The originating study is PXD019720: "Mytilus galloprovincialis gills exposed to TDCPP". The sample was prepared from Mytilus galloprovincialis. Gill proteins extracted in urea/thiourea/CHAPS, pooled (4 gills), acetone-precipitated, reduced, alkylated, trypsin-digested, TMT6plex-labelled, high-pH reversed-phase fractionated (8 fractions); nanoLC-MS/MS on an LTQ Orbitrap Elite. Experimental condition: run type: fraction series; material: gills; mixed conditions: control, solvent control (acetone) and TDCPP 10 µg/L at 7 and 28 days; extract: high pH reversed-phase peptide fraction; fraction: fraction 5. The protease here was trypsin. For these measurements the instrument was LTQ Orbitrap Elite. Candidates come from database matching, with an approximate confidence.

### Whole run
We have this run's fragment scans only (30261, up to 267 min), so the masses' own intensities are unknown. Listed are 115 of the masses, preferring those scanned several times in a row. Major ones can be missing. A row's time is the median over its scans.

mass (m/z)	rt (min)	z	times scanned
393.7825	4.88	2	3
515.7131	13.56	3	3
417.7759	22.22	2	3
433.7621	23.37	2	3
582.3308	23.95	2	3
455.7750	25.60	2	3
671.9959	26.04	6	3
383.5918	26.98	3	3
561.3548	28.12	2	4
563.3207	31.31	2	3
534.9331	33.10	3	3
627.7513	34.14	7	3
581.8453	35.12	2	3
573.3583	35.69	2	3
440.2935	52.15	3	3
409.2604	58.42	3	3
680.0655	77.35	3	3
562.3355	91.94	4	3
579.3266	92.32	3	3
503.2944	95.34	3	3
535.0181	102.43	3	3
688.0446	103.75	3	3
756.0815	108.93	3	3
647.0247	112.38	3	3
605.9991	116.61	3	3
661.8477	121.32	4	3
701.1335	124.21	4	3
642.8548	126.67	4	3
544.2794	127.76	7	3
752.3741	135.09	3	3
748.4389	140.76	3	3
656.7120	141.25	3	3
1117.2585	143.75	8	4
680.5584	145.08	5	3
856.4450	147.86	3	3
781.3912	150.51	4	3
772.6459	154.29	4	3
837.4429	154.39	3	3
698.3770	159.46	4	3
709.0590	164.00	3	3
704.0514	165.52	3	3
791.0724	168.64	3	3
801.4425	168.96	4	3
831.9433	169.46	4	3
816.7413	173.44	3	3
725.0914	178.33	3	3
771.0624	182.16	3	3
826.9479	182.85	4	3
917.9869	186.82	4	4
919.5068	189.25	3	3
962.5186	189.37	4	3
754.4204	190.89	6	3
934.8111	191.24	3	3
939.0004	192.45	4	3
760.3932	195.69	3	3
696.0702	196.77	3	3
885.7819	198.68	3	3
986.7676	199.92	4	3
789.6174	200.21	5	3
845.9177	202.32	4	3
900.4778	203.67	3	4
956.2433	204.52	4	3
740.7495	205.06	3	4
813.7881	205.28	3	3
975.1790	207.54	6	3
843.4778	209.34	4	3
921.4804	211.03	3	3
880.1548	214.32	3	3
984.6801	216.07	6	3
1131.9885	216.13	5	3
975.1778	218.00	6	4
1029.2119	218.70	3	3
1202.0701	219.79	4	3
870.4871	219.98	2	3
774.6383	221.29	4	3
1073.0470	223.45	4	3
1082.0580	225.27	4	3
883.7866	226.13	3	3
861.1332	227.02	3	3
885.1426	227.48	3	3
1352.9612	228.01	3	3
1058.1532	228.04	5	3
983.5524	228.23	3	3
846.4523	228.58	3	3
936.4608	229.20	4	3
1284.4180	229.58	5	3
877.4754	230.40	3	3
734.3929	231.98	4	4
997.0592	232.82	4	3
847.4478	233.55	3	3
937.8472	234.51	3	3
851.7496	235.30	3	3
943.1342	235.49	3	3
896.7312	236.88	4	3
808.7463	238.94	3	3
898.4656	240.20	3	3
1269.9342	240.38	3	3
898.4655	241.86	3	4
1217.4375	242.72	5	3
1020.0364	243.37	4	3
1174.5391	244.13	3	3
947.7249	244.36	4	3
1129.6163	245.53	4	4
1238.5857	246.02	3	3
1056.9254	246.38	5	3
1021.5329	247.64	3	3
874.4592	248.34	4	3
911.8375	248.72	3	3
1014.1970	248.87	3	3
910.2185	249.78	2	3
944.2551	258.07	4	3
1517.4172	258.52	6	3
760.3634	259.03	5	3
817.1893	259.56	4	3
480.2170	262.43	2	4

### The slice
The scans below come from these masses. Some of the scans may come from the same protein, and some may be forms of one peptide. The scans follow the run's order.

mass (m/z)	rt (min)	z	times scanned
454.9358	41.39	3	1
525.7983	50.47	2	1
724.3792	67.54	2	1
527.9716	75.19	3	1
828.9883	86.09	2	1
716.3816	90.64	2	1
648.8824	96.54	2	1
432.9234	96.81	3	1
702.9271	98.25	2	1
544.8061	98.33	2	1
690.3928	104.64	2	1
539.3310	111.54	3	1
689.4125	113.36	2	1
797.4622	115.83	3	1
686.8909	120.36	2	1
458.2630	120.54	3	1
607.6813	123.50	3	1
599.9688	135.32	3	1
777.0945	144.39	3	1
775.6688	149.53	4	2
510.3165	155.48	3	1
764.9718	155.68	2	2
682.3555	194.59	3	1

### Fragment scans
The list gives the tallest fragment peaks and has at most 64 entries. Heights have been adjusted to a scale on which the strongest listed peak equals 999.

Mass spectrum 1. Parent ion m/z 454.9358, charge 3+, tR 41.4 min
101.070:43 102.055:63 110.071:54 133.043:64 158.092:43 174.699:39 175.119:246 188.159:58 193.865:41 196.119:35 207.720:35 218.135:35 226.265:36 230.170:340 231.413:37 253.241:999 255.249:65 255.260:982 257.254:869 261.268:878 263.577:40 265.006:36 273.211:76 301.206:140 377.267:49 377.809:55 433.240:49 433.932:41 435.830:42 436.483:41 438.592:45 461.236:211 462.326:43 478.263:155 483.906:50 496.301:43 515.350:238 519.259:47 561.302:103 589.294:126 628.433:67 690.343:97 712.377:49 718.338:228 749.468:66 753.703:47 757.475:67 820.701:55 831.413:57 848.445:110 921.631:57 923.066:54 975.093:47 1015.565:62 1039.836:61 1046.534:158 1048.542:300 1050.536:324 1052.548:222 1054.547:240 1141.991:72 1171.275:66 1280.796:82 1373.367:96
Peak identities:
175.119: y1
301.206: b1
461.236: b2
589.294: b3
718.338: b4
831.413: b5
158.092: y1-NH3
515.350: y2-NH3
628.433: y3-NH3
757.475: y4-NH3
273.211: a1
433.240: a2
561.302: a3
690.343: a4
101.070: immonium Q
102.055: immonium E
133.043: immonium C(cam)
230.170: cleaved tag
Candidate: [TMT6plex]-AC[Carbamidomethyl]QELK[TMT6plex]R, probability 99%

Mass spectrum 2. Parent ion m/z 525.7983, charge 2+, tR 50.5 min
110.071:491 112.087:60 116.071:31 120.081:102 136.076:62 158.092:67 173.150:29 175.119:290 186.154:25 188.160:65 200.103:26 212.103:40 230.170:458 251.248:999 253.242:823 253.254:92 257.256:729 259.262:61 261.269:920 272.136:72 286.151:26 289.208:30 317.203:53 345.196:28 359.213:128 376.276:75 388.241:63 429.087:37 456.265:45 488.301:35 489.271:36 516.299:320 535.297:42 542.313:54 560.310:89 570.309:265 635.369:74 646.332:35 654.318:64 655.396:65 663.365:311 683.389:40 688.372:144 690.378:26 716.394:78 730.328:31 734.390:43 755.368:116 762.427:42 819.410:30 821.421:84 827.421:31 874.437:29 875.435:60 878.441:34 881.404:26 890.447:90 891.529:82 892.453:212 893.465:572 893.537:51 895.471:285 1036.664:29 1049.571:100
Peak identities:
175.119: y1
535.297: y4
734.390: y6
317.203: b1
388.241: b2
516.299: b3
663.365: b4
762.427: b5
158.092: y1-NH3
272.136: y2-NH3
646.332: b4-NH3
289.208: a1
488.301: a3
635.369: a4
112.087: immonium R-NH3
120.081: immonium F
230.170: cleaved tag
Candidate: [TMT6plex]-SAQFVNR, probability 99%

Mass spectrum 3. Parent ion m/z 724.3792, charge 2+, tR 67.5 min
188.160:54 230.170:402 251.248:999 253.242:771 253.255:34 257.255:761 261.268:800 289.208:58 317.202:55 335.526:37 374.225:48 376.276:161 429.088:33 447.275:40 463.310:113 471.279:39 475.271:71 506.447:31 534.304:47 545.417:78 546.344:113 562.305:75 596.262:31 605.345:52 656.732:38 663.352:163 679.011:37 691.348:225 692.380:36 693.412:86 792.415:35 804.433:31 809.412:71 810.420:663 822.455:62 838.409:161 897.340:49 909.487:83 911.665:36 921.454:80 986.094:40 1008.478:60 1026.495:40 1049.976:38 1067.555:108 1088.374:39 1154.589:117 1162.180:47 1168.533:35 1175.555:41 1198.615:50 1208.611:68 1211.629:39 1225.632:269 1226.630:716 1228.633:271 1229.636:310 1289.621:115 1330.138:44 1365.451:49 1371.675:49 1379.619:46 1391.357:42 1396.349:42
Peak identities:
376.276: y1
463.310: y2
317.202: b1
374.225: b2
475.271: b3
562.305: b4
691.348: b5
838.409: b6
546.344: y3-CH4SO
693.412: y4-CH4SO
822.455: y5-CH4SO
909.487: y6-CH4SO
1067.555: y8-CH4SO
921.454: b7-CH4SO
289.208: a1
447.275: a3
663.352: a5
810.420: a6
692.380: precursor-CH4SO^2
230.170: cleaved tag
Candidate: [TMT6plex]-SGTSEFM[Oxidation]SK[TMT6plex], probability 90%

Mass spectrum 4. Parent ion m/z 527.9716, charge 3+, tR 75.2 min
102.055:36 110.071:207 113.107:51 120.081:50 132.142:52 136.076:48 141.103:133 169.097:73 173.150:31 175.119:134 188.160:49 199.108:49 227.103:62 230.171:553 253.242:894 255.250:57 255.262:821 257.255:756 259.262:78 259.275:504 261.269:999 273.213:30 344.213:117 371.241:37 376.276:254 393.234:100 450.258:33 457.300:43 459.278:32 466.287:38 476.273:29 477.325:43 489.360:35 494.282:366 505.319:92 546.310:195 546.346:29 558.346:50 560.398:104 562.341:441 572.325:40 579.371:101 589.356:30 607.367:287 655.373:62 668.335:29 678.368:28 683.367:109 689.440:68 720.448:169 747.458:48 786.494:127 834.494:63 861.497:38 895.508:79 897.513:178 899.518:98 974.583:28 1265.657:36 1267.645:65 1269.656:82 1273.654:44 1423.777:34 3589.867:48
Peak identities:
175.119: y1
344.213: b1
457.300: b2
558.346: b3
102.055: immonium E
120.081: immonium F
230.171: cleaved tag
Candidate: [TMT6plex]-NLTSEK[TMT6plex]FER, probability 25%; other, probability 75%

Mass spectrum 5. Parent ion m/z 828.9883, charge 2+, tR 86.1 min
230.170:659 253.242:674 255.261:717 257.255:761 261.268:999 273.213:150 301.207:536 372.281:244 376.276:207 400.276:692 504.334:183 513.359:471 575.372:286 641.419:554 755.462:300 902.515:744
Peak identities:
376.276: y1
504.334: y2
575.372: y3
902.515: y6
301.207: b1
400.276: b2
513.359: b3
641.419: b4
755.462: b5
273.213: a1
372.281: a2
230.170: cleaved tag
Candidate: [TMT6plex]-AVIQNPTEAQK[TMT6plex], probability 99%

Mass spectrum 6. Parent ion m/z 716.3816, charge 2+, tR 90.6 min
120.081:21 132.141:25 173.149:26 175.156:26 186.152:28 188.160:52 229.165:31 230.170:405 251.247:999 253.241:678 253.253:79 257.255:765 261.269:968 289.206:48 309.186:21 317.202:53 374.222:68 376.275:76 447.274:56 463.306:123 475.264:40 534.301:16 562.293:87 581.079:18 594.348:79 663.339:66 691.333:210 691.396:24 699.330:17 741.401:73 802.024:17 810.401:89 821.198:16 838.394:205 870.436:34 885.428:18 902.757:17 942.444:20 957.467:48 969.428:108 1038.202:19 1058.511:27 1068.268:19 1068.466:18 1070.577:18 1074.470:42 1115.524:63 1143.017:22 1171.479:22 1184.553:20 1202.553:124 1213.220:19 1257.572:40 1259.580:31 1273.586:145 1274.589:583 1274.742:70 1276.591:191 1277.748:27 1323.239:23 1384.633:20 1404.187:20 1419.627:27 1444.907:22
Compared with scan 3, this peptide measures about 16.00 Da lighter. Recurring here: scan 3's b1, b2, b3, b4, b5, y1 and y2.
Peak identities:
376.275: y1
463.306: y2
594.348: y3
317.202: b1
374.222: b2
475.264: b3
562.293: b4
691.333: b5
289.206: a1
447.274: a3
120.081: immonium F
230.170: cleaved tag
Candidate: [TMT6plex]-SGTSEFMSK[TMT6plex], probability 90%

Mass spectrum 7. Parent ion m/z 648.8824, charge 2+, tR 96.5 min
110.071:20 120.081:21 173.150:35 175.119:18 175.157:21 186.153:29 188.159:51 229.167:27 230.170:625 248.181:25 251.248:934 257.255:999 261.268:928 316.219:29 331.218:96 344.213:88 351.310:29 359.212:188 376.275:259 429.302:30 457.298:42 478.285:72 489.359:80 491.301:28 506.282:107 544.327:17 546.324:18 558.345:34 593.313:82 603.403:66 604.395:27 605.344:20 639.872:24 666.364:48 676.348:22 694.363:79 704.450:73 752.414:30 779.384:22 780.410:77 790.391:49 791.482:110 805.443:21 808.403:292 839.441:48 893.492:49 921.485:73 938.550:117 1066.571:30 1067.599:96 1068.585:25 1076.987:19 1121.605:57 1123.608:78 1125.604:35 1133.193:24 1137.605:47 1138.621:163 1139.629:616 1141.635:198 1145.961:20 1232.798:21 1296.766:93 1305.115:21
Peak identities:
376.275: y1
489.359: y2
603.403: y3
704.450: y4
791.482: y5
938.550: y6
359.212: b1
506.282: b2
593.313: b3
694.363: b4
808.403: b5
921.485: b6
344.213: y4-NH3^2
676.348: b4-H2O
790.391: b5-H2O
331.218: a1
478.285: a2
666.364: a4
780.410: a5
893.492: a6
639.872: precursor-H2O^2
120.081: immonium F
230.170: cleaved tag
Candidate: [TMT6plex]-EFSTNIK[TMT6plex], probability 99%

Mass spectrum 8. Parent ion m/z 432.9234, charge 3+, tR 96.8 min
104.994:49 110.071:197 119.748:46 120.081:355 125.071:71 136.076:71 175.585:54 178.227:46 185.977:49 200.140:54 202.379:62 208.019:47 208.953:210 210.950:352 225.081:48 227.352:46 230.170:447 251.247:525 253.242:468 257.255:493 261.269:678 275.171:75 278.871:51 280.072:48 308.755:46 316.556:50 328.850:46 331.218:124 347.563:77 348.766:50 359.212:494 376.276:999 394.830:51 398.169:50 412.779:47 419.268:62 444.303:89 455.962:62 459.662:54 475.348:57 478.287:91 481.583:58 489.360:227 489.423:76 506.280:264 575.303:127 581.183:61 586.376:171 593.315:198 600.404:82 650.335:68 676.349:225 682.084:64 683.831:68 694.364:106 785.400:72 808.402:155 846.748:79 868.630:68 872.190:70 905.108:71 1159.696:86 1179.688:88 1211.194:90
Same neutral mass as scan 7, in a different charge state and at about the same time. The peaks in common include that scan's b1, b2, b3, b4, b5, y1 and y2.
Peak identities:
376.276: y1
489.360: y2
359.212: b1
506.280: b2
593.315: b3
694.364: b4
808.402: b5
586.376: y3-NH3
575.303: b3-H2O
676.349: b4-H2O
331.218: a1
478.287: a2
120.081: immonium F
230.170: cleaved tag
Candidate: [TMT6plex]-EFSTNIK[TMT6plex], probability 98%

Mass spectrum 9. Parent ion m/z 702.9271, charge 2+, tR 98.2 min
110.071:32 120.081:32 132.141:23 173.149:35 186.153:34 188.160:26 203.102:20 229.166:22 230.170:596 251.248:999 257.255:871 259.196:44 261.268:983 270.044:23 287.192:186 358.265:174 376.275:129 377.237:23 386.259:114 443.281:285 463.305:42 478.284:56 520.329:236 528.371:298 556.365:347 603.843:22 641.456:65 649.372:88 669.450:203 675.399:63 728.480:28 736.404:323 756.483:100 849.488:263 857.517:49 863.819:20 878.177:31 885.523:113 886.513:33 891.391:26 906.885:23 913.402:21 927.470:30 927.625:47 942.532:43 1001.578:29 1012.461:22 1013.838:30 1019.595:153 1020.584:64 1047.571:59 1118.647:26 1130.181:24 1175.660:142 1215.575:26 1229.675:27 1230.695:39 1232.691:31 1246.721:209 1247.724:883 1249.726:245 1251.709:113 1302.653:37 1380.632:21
Peak identities:
376.275: y1
649.372: y4
736.404: y5
849.488: y6
443.281: b2
556.365: b3
669.450: b4
756.483: b5
358.265: y1-H2O
528.371: a3
641.456: a4
230.170: cleaved tag
Candidate: [TMT6plex]-VNLLSTDGK[TMT6plex], probability 80%; other, probability 20%

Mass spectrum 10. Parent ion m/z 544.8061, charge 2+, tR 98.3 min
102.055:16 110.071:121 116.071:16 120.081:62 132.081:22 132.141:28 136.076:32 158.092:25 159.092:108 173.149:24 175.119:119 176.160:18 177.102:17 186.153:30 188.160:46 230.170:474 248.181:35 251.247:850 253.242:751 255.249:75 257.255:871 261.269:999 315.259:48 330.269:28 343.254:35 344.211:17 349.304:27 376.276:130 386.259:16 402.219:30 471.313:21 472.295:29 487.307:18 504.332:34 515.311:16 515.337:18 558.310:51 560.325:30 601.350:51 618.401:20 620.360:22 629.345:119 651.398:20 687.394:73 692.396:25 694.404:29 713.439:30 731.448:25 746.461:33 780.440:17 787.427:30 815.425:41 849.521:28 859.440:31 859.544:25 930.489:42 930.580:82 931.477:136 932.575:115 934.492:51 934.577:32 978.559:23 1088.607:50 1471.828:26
Peak identities:
175.119: y1
687.394: y6
402.219: b2
558.310: b4
629.345: b5
815.425: b6
158.092: y1-NH3
601.350: a5
787.427: a6
1088.607: precursor
159.092: immonium W
230.170: cleaved tag
Candidate: [TMT6plex]-GDVGAWVR, probability 90%

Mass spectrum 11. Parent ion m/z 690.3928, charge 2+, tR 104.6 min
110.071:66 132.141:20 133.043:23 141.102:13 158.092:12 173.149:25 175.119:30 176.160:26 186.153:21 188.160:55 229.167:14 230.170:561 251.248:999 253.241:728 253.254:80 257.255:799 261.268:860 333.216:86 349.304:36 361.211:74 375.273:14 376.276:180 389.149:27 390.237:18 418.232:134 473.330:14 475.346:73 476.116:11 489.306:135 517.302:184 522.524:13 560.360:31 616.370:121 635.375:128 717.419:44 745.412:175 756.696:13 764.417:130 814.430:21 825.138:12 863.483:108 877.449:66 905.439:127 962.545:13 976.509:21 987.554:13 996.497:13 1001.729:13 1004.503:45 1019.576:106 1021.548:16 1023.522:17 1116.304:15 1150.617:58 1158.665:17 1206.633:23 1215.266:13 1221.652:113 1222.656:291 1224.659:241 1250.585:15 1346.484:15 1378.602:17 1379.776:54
Peak identities:
376.276: y1
475.346: y2
635.375: y3
764.417: y4
863.483: y5
962.545: y6
1019.576: y7
361.211: b1
418.232: b2
517.302: b3
616.370: b4
745.412: b5
905.439: b6
1004.503: b7
333.216: a1
390.237: a2
489.306: a3
717.419: a5
877.449: a6
1379.776: precursor
389.149: VEC[Carbamidomethyl] internal
133.043: immonium C(cam)
230.170: cleaved tag
Candidate: [TMT6plex]-MGVVEC[Carbamidomethyl]VK[TMT6plex], probability 99%

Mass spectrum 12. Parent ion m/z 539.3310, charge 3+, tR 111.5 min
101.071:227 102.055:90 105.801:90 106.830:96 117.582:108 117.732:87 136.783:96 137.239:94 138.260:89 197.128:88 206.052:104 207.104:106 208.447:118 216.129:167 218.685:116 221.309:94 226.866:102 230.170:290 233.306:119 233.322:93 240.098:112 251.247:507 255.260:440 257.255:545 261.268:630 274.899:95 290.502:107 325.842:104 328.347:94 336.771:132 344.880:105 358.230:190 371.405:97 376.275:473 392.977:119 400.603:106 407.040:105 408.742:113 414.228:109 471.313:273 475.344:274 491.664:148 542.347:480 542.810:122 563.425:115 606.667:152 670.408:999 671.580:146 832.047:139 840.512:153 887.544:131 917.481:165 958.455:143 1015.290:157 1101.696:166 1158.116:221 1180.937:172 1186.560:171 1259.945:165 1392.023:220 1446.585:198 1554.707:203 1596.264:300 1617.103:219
Peak identities:
376.275: y1
475.344: y2
358.230: b1
471.313: b2
542.347: b3
670.408: b4
101.071: immonium Q
102.055: immonium E
230.170: cleaved tag
Candidate: [TMT6plex]-QIAQITEQVK[TMT6plex], probability 98%

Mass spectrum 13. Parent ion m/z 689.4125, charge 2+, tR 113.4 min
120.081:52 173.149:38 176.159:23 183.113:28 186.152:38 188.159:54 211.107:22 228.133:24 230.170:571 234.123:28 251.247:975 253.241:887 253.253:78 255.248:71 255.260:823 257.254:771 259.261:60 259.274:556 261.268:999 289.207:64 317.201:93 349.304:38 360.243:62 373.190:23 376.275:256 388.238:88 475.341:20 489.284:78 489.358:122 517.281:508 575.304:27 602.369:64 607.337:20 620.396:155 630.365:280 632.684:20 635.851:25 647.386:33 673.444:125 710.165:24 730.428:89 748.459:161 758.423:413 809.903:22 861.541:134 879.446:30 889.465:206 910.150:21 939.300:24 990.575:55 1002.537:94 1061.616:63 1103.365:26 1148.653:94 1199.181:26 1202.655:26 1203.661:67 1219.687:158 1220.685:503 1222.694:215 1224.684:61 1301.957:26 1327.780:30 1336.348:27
Peak identities:
376.275: y1
489.358: y2
620.396: y3
748.459: y4
861.541: y5
990.575: y6
1061.616: y7
317.201: b1
388.238: b2
517.281: b3
630.365: b4
758.423: b5
889.465: b6
1002.537: b7
289.207: a1
360.243: a2
489.284: a3
602.369: a4
730.428: a5
373.190: IQM internal
230.170: cleaved tag
Candidate: [TMT6plex]-SAEIQMLK[TMT6plex], probability 99%

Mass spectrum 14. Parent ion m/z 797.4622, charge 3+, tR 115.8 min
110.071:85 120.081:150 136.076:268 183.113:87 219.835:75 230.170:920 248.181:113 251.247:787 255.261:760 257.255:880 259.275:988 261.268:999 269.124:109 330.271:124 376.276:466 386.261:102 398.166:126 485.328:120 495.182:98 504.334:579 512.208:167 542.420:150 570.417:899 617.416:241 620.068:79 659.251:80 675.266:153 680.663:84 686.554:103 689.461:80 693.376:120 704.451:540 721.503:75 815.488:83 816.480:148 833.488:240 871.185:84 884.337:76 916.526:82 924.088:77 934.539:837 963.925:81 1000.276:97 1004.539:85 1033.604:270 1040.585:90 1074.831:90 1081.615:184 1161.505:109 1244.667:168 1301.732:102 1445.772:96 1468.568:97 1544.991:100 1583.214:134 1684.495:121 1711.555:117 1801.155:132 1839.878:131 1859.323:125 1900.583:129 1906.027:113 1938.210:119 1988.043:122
Peak identities:
376.276: y1
504.334: y2
617.416: y3
704.451: y4
833.488: y5
934.539: y6
1033.604: y7
570.417: b3
1081.615: b8
1244.667: b9
815.488: y5-H2O
916.526: y6-H2O
542.420: a3
269.124: PGN internal
398.166: PGNE internal
512.208: PGNEN internal
136.076: immonium Y
230.170: cleaved tag
Candidate: LVK[TMT6plex]PGNENYLVTESIQK[TMT6plex], probability 99%

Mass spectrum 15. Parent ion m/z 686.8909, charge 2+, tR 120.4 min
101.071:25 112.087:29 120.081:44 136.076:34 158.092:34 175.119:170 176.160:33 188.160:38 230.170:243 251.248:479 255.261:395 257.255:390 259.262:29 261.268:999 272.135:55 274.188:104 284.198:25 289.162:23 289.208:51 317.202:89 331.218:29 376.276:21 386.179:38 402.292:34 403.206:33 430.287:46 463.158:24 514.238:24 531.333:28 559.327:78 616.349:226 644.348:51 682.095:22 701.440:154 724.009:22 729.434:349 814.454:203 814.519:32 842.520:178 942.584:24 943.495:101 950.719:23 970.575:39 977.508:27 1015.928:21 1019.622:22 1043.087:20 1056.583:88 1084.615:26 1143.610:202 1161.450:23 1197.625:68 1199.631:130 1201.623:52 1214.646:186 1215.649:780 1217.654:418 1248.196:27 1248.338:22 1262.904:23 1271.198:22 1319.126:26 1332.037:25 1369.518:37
Peak identities:
175.119: y1
289.162: y2
403.206: y3
644.348: y5
814.454: y7
943.495: y8
1056.583: y9
317.202: b1
430.287: b2
559.327: b3
616.349: b4
729.434: b5
842.520: b6
970.575: b7
1084.615: b8
158.092: y1-NH3
272.135: y2-NH3
386.179: y3-NH3
514.238: y4-NH3
289.208: a1
402.292: a2
531.333: a3
701.440: a5
814.519: a6
942.584: a7
284.198: GLL internal
101.071: immonium Q
112.087: immonium R-NH3
230.170: cleaved tag
Candidate: [TMT6plex]-SLEGLLQNNR, probability 99%

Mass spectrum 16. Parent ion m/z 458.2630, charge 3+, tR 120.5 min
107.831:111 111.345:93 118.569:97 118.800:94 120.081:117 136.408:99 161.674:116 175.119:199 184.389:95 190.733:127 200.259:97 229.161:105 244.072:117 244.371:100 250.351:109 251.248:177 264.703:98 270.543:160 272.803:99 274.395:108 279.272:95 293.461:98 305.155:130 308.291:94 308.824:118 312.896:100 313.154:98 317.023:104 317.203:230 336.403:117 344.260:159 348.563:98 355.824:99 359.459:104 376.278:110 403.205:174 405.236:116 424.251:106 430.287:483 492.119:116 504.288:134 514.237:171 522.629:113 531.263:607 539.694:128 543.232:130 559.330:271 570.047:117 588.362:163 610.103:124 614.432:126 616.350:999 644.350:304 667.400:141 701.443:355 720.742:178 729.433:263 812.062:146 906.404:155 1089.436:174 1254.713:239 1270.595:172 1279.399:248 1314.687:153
Same neutral mass as scan 15, at another charge and at about the same time. The peaks in common include that scan's b1, b2, b3, b4, b5, y1, y3 and y5.
Peak identities:
175.119: y1
403.205: y3
531.263: y4
644.350: y5
317.203: b1
430.287: b2
559.330: b3
616.350: b4
729.433: b5
514.237: y4-NH3
701.443: a5
Candidate: [TMT6plex]-SLEGLLQNNR, probability 99%

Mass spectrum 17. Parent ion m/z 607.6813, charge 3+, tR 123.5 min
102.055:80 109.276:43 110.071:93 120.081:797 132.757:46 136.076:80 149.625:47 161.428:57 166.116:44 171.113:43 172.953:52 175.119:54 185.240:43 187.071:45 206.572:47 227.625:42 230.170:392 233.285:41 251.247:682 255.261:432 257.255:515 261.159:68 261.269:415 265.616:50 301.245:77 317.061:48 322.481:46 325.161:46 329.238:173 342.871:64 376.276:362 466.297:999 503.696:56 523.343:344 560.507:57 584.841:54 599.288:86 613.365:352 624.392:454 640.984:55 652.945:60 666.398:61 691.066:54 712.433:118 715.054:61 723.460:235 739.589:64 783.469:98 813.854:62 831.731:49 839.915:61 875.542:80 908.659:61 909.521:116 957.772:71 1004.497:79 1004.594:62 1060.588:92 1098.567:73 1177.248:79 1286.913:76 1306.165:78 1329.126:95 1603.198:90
Peak identities:
376.276: y1
523.343: y2
624.392: y3
723.460: y4
909.521: y6
329.238: b1
466.297: b2
613.365: b3
712.433: b4
783.469: b5
1098.567: b8
301.245: a1
171.113: VA internal
187.071: EG internal
102.055: immonium E
110.071: immonium H
120.081: immonium F
230.170: cleaved tag
Candidate: [TMT6plex]-VHFVAEGEVTFK[TMT6plex], probability 99%

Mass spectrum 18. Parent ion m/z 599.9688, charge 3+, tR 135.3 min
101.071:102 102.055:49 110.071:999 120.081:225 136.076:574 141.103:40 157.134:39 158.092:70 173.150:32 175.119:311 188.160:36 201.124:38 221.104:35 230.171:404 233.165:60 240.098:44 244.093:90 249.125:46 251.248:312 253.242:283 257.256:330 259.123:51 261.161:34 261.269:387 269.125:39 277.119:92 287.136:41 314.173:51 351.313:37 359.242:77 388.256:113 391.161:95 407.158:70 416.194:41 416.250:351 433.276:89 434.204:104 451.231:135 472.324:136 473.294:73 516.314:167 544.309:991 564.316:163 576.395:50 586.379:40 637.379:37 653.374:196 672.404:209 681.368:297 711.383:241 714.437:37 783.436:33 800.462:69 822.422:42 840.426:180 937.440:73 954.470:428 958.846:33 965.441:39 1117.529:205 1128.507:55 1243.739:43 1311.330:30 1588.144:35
Peak identities:
175.119: y1
451.231: y3
564.316: y4
711.383: y5
840.426: y6
954.470: y7
1117.529: y8
416.250: b1
544.309: b2
681.368: b3
158.092: y1-NH3
287.136: y2-NH3
434.204: y3-NH3
822.422: y6-H2O
937.440: y7-NH3
388.256: a1
516.314: a2
653.374: a3
233.165: FI-CO internal
244.093: NE internal
249.125: EF-CO internal
261.161: FI internal
277.119: EF internal
391.161: NEF internal
407.158: YNE internal
101.071: immonium Q
102.055: immonium E
110.071: immonium H
120.081: immonium F
136.076: immonium Y
230.171: cleaved tag
Candidate: [TMT6plex]-WQHYNEFIFER, probability 99%

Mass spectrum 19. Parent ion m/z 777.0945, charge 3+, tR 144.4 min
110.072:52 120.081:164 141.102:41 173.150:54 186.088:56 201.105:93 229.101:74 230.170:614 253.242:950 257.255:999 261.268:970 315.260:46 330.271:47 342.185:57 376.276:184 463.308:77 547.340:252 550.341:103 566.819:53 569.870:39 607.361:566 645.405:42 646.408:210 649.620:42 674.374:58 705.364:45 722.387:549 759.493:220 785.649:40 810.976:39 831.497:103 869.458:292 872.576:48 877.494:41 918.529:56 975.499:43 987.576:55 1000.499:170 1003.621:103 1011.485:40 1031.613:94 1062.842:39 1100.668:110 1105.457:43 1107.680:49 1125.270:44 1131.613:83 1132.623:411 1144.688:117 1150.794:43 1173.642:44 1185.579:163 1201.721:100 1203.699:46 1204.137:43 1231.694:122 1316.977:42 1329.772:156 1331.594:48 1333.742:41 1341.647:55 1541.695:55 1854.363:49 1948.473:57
Peak identities:
376.276: y1
463.308: y2
550.341: y3
607.361: y4
722.387: y5
869.458: y6
1000.499: y7
1185.579: y9
831.497: b3
918.529: b4
1031.613: b5
1144.688: b6
1201.721: b7
1329.772: b8
705.364: y5-NH3
1003.621: a5
120.081: immonium F
230.170: cleaved tag
Candidate: [TMT6plex]-EK[TMT6plex]DSLLGQMFN[Deamidated]GSSK[TMT6plex], probability 99%

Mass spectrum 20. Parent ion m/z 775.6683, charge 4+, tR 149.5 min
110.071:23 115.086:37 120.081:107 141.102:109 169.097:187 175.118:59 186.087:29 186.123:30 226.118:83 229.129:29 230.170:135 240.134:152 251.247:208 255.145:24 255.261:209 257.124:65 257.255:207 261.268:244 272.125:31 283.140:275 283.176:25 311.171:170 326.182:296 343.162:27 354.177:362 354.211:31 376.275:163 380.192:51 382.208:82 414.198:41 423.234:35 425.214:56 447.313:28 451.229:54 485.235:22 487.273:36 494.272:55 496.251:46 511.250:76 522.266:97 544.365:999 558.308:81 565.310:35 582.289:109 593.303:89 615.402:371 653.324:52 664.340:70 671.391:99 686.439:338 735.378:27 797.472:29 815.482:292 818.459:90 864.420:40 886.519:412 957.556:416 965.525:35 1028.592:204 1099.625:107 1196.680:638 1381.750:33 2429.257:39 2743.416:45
Peak identities:
175.118: y1
2429.257: y19
487.273: b2
558.308: b3
671.391: b4
818.459: b5
965.525: b6
120.081: immonium F
230.170: cleaved tag
Candidate: [TMT6plex]-QEAIFFVAGTSRDEVEK[TMT6plex]SPFVER, probability 90%

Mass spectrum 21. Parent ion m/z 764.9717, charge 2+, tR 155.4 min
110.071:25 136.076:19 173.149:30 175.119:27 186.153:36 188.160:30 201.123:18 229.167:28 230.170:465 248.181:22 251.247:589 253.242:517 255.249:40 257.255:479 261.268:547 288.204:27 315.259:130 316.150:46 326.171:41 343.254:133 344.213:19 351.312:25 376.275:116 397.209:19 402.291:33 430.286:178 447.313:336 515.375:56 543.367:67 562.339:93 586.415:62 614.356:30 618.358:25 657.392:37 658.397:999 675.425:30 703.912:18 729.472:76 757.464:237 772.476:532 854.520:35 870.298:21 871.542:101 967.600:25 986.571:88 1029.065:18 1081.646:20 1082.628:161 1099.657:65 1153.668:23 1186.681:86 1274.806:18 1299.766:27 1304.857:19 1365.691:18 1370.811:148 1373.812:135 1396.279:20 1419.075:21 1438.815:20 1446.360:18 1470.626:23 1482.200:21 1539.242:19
Peak identities:
376.275: y1
447.313: y2
562.339: y3
675.425: y4
772.476: y5
871.542: y6
986.571: y7
1099.657: y8
1186.681: y9
343.254: b1
430.286: b2
543.367: b3
658.397: b4
757.464: b5
854.520: b6
967.600: b7
1082.628: b8
1153.668: b9
1081.646: y8-H2O
315.259: a1
402.291: a2
515.375: a3
729.472: a5
201.123: SL internal
316.150: SLD internal
326.171: PLD internal
397.209: PLDA internal
230.170: cleaved tag
Candidate: [TMT6plex]-LSLDVPLDAK[TMT6plex], probability 99%

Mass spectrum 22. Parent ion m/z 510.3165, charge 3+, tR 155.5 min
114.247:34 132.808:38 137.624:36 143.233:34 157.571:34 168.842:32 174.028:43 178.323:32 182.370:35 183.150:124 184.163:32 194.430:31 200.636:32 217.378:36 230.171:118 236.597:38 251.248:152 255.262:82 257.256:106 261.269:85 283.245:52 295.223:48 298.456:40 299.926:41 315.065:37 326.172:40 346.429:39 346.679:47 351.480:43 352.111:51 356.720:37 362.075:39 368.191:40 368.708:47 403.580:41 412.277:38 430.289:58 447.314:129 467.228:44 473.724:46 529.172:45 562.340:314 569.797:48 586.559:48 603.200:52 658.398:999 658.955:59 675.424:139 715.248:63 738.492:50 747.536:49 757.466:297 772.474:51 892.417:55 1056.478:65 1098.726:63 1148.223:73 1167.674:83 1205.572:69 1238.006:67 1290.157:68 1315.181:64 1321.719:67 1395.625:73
Same neutral mass as scan 21, in a different charge state and at about the same time. The peaks in common include scan 21's b2, b4, b5, y2, y3, y4 and y5.
Peak identities:
447.314: y2
562.340: y3
675.424: y4
772.474: y5
430.289: b2
658.398: b4
757.466: b5
412.277: b2-H2O
326.172: PLD internal
230.171: cleaved tag
Candidate: [TMT6plex]-LSLDVPLDAK[TMT6plex], probability 99%

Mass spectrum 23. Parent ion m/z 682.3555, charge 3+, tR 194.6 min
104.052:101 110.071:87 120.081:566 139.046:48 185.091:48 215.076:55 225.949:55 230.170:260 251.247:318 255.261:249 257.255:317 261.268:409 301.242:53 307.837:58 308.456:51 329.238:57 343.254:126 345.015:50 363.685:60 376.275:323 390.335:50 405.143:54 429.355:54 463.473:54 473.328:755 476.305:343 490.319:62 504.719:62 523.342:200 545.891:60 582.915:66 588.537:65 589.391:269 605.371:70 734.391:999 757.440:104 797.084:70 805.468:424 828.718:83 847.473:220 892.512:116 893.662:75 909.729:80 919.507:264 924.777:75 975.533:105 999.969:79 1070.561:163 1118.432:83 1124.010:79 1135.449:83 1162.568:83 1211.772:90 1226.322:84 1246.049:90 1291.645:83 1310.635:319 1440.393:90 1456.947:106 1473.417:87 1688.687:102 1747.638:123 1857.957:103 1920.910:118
Peak identities:
376.275: y1
473.328: y2
329.238: b1
476.305: b2
589.391: b3
805.468: b5
919.507: b6
1310.635: b9
301.242: a1
104.052: immonium M
120.081: immonium F
230.170: cleaved tag
Candidate: [TMT6plex]-VFITDNFEDMMPK[TMT6plex], probability 99%

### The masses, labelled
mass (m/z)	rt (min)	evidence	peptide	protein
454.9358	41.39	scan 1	[TMT6plex]-AC[Carbamidomethyl]QELK[TMT6plex]R	Fused (A0A8B6E5F5)
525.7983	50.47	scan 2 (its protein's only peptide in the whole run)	[TMT6plex]-SAQFVNR	Uncharacterized protein (A0A8B6FT57) (rests on one peptide)
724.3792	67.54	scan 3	[TMT6plex]-SGTSEFM[Oxidation]SK[TMT6plex]	Heat shock protein 90kDa beta (A0A8B6BR27)
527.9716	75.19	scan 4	[TMT6plex]-NLTSEK[TMT6plex]FER (only a guess)	Fused (A0A8B6E5F5), if the peptide is right
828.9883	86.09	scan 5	[TMT6plex]-AVIQNPTEAQK[TMT6plex]	Peptidase M24 domain-containing protein (A0A8B6DFV3)
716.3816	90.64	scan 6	[TMT6plex]-SGTSEFMSK[TMT6plex]	Heat shock protein 90kDa beta (A0A8B6BR27)
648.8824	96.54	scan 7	[TMT6plex]-EFSTNIK[TMT6plex]	Heat shock protein 90kDa beta (A0A8B6BR27)
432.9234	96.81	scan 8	[TMT6plex]-EFSTNIK[TMT6plex]	Heat shock protein 90kDa beta (A0A8B6BR27)
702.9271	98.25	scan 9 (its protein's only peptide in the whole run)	[TMT6plex]-VNLLSTDGK[TMT6plex] (uncertain)	B box-type domain-containing protein (A0A8B6GFC5), if the peptide is right (rests on one peptide)
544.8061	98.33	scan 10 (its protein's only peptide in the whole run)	[TMT6plex]-GDVGAWVR	Tubulin-specific chaperone D (A0A8B6GFI1) (rests on one peptide)
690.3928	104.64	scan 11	[TMT6plex]-MGVVEC[Carbamidomethyl]VK[TMT6plex]	Peptidase M24 domain-containing protein (A0A8B6DFV3)
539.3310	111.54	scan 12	[TMT6plex]-QIAQITEQVK[TMT6plex]	UspA domain-containing protein (A0A8B6GA85)
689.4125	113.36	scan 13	[TMT6plex]-SAEIQMLK[TMT6plex]	Fused (A0A8B6E5F5)
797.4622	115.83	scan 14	LVK[TMT6plex]PGNENYLVTESIQK[TMT6plex]	Peptidase M24 domain-containing protein (A0A8B6DFV3)
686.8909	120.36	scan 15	[TMT6plex]-SLEGLLQNNR	Fused (A0A8B6E5F5)
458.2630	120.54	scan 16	[TMT6plex]-SLEGLLQNNR	Fused (A0A8B6E5F5)
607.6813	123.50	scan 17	[TMT6plex]-VHFVAEGEVTFK[TMT6plex]	Heat shock protein 90kDa beta (A0A8B6BR27)
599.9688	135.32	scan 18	[TMT6plex]-WQHYNEFIFER	BTB domain-containing protein (A0A8B6D188)
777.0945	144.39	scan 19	[TMT6plex]-EK[TMT6plex]DSLLGQMFN[Deamidated]GSSK[TMT6plex]	BTB domain-containing protein (A0A8B6D188)
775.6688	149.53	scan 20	[TMT6plex]-QEAIFFVAGTSRDEVEK[TMT6plex]SPFVER	Heat shock protein 90kDa beta (A0A8B6BR27)
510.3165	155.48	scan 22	[TMT6plex]-LSLDVPLDAK[TMT6plex]	Heat shock protein 90kDa beta (A0A8B6BR27)
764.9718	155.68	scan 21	[TMT6plex]-LSLDVPLDAK[TMT6plex]	Heat shock protein 90kDa beta (A0A8B6BR27)
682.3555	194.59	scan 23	[TMT6plex]-VFITDNFEDMMPK[TMT6plex]	Heat shock protein 90kDa beta (A0A8B6BR27)

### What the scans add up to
- Scans 1, 13, 15 and 16: 3 peptides of Fused (MGAL_10B022898, A0A8B6E5F5). These scans cover residues 1095-1104, 1118-1125 and 1173-1179 of its 1267 residues. Scan 4 may belong here too.
- Scans 3, 6, 7, 8, 17, 20, 21, 22 and 23: 6 peptides of Heat shock protein 90kDa beta (MGAL_10B072105, A0A8B6BR27). These scans cover residues 173-181, 383-394, 425-437, 495-501, 543-565 and 753-762 of its 1209 residues.
- Scans 5, 11 and 14: 3 peptides of Peptidase M24 domain-containing protein (MGAL_10B088931, A0A8B6DFV3). These scans cover residues 155-171, 199-209 and 289-296 of its 387 residues.
- Scans 18 and 19: 2 peptides of BTB domain-containing protein (MGAL_10B046751, A0A8B6D188). These scans cover residues 31-45 and 248-258 of its 259 residues.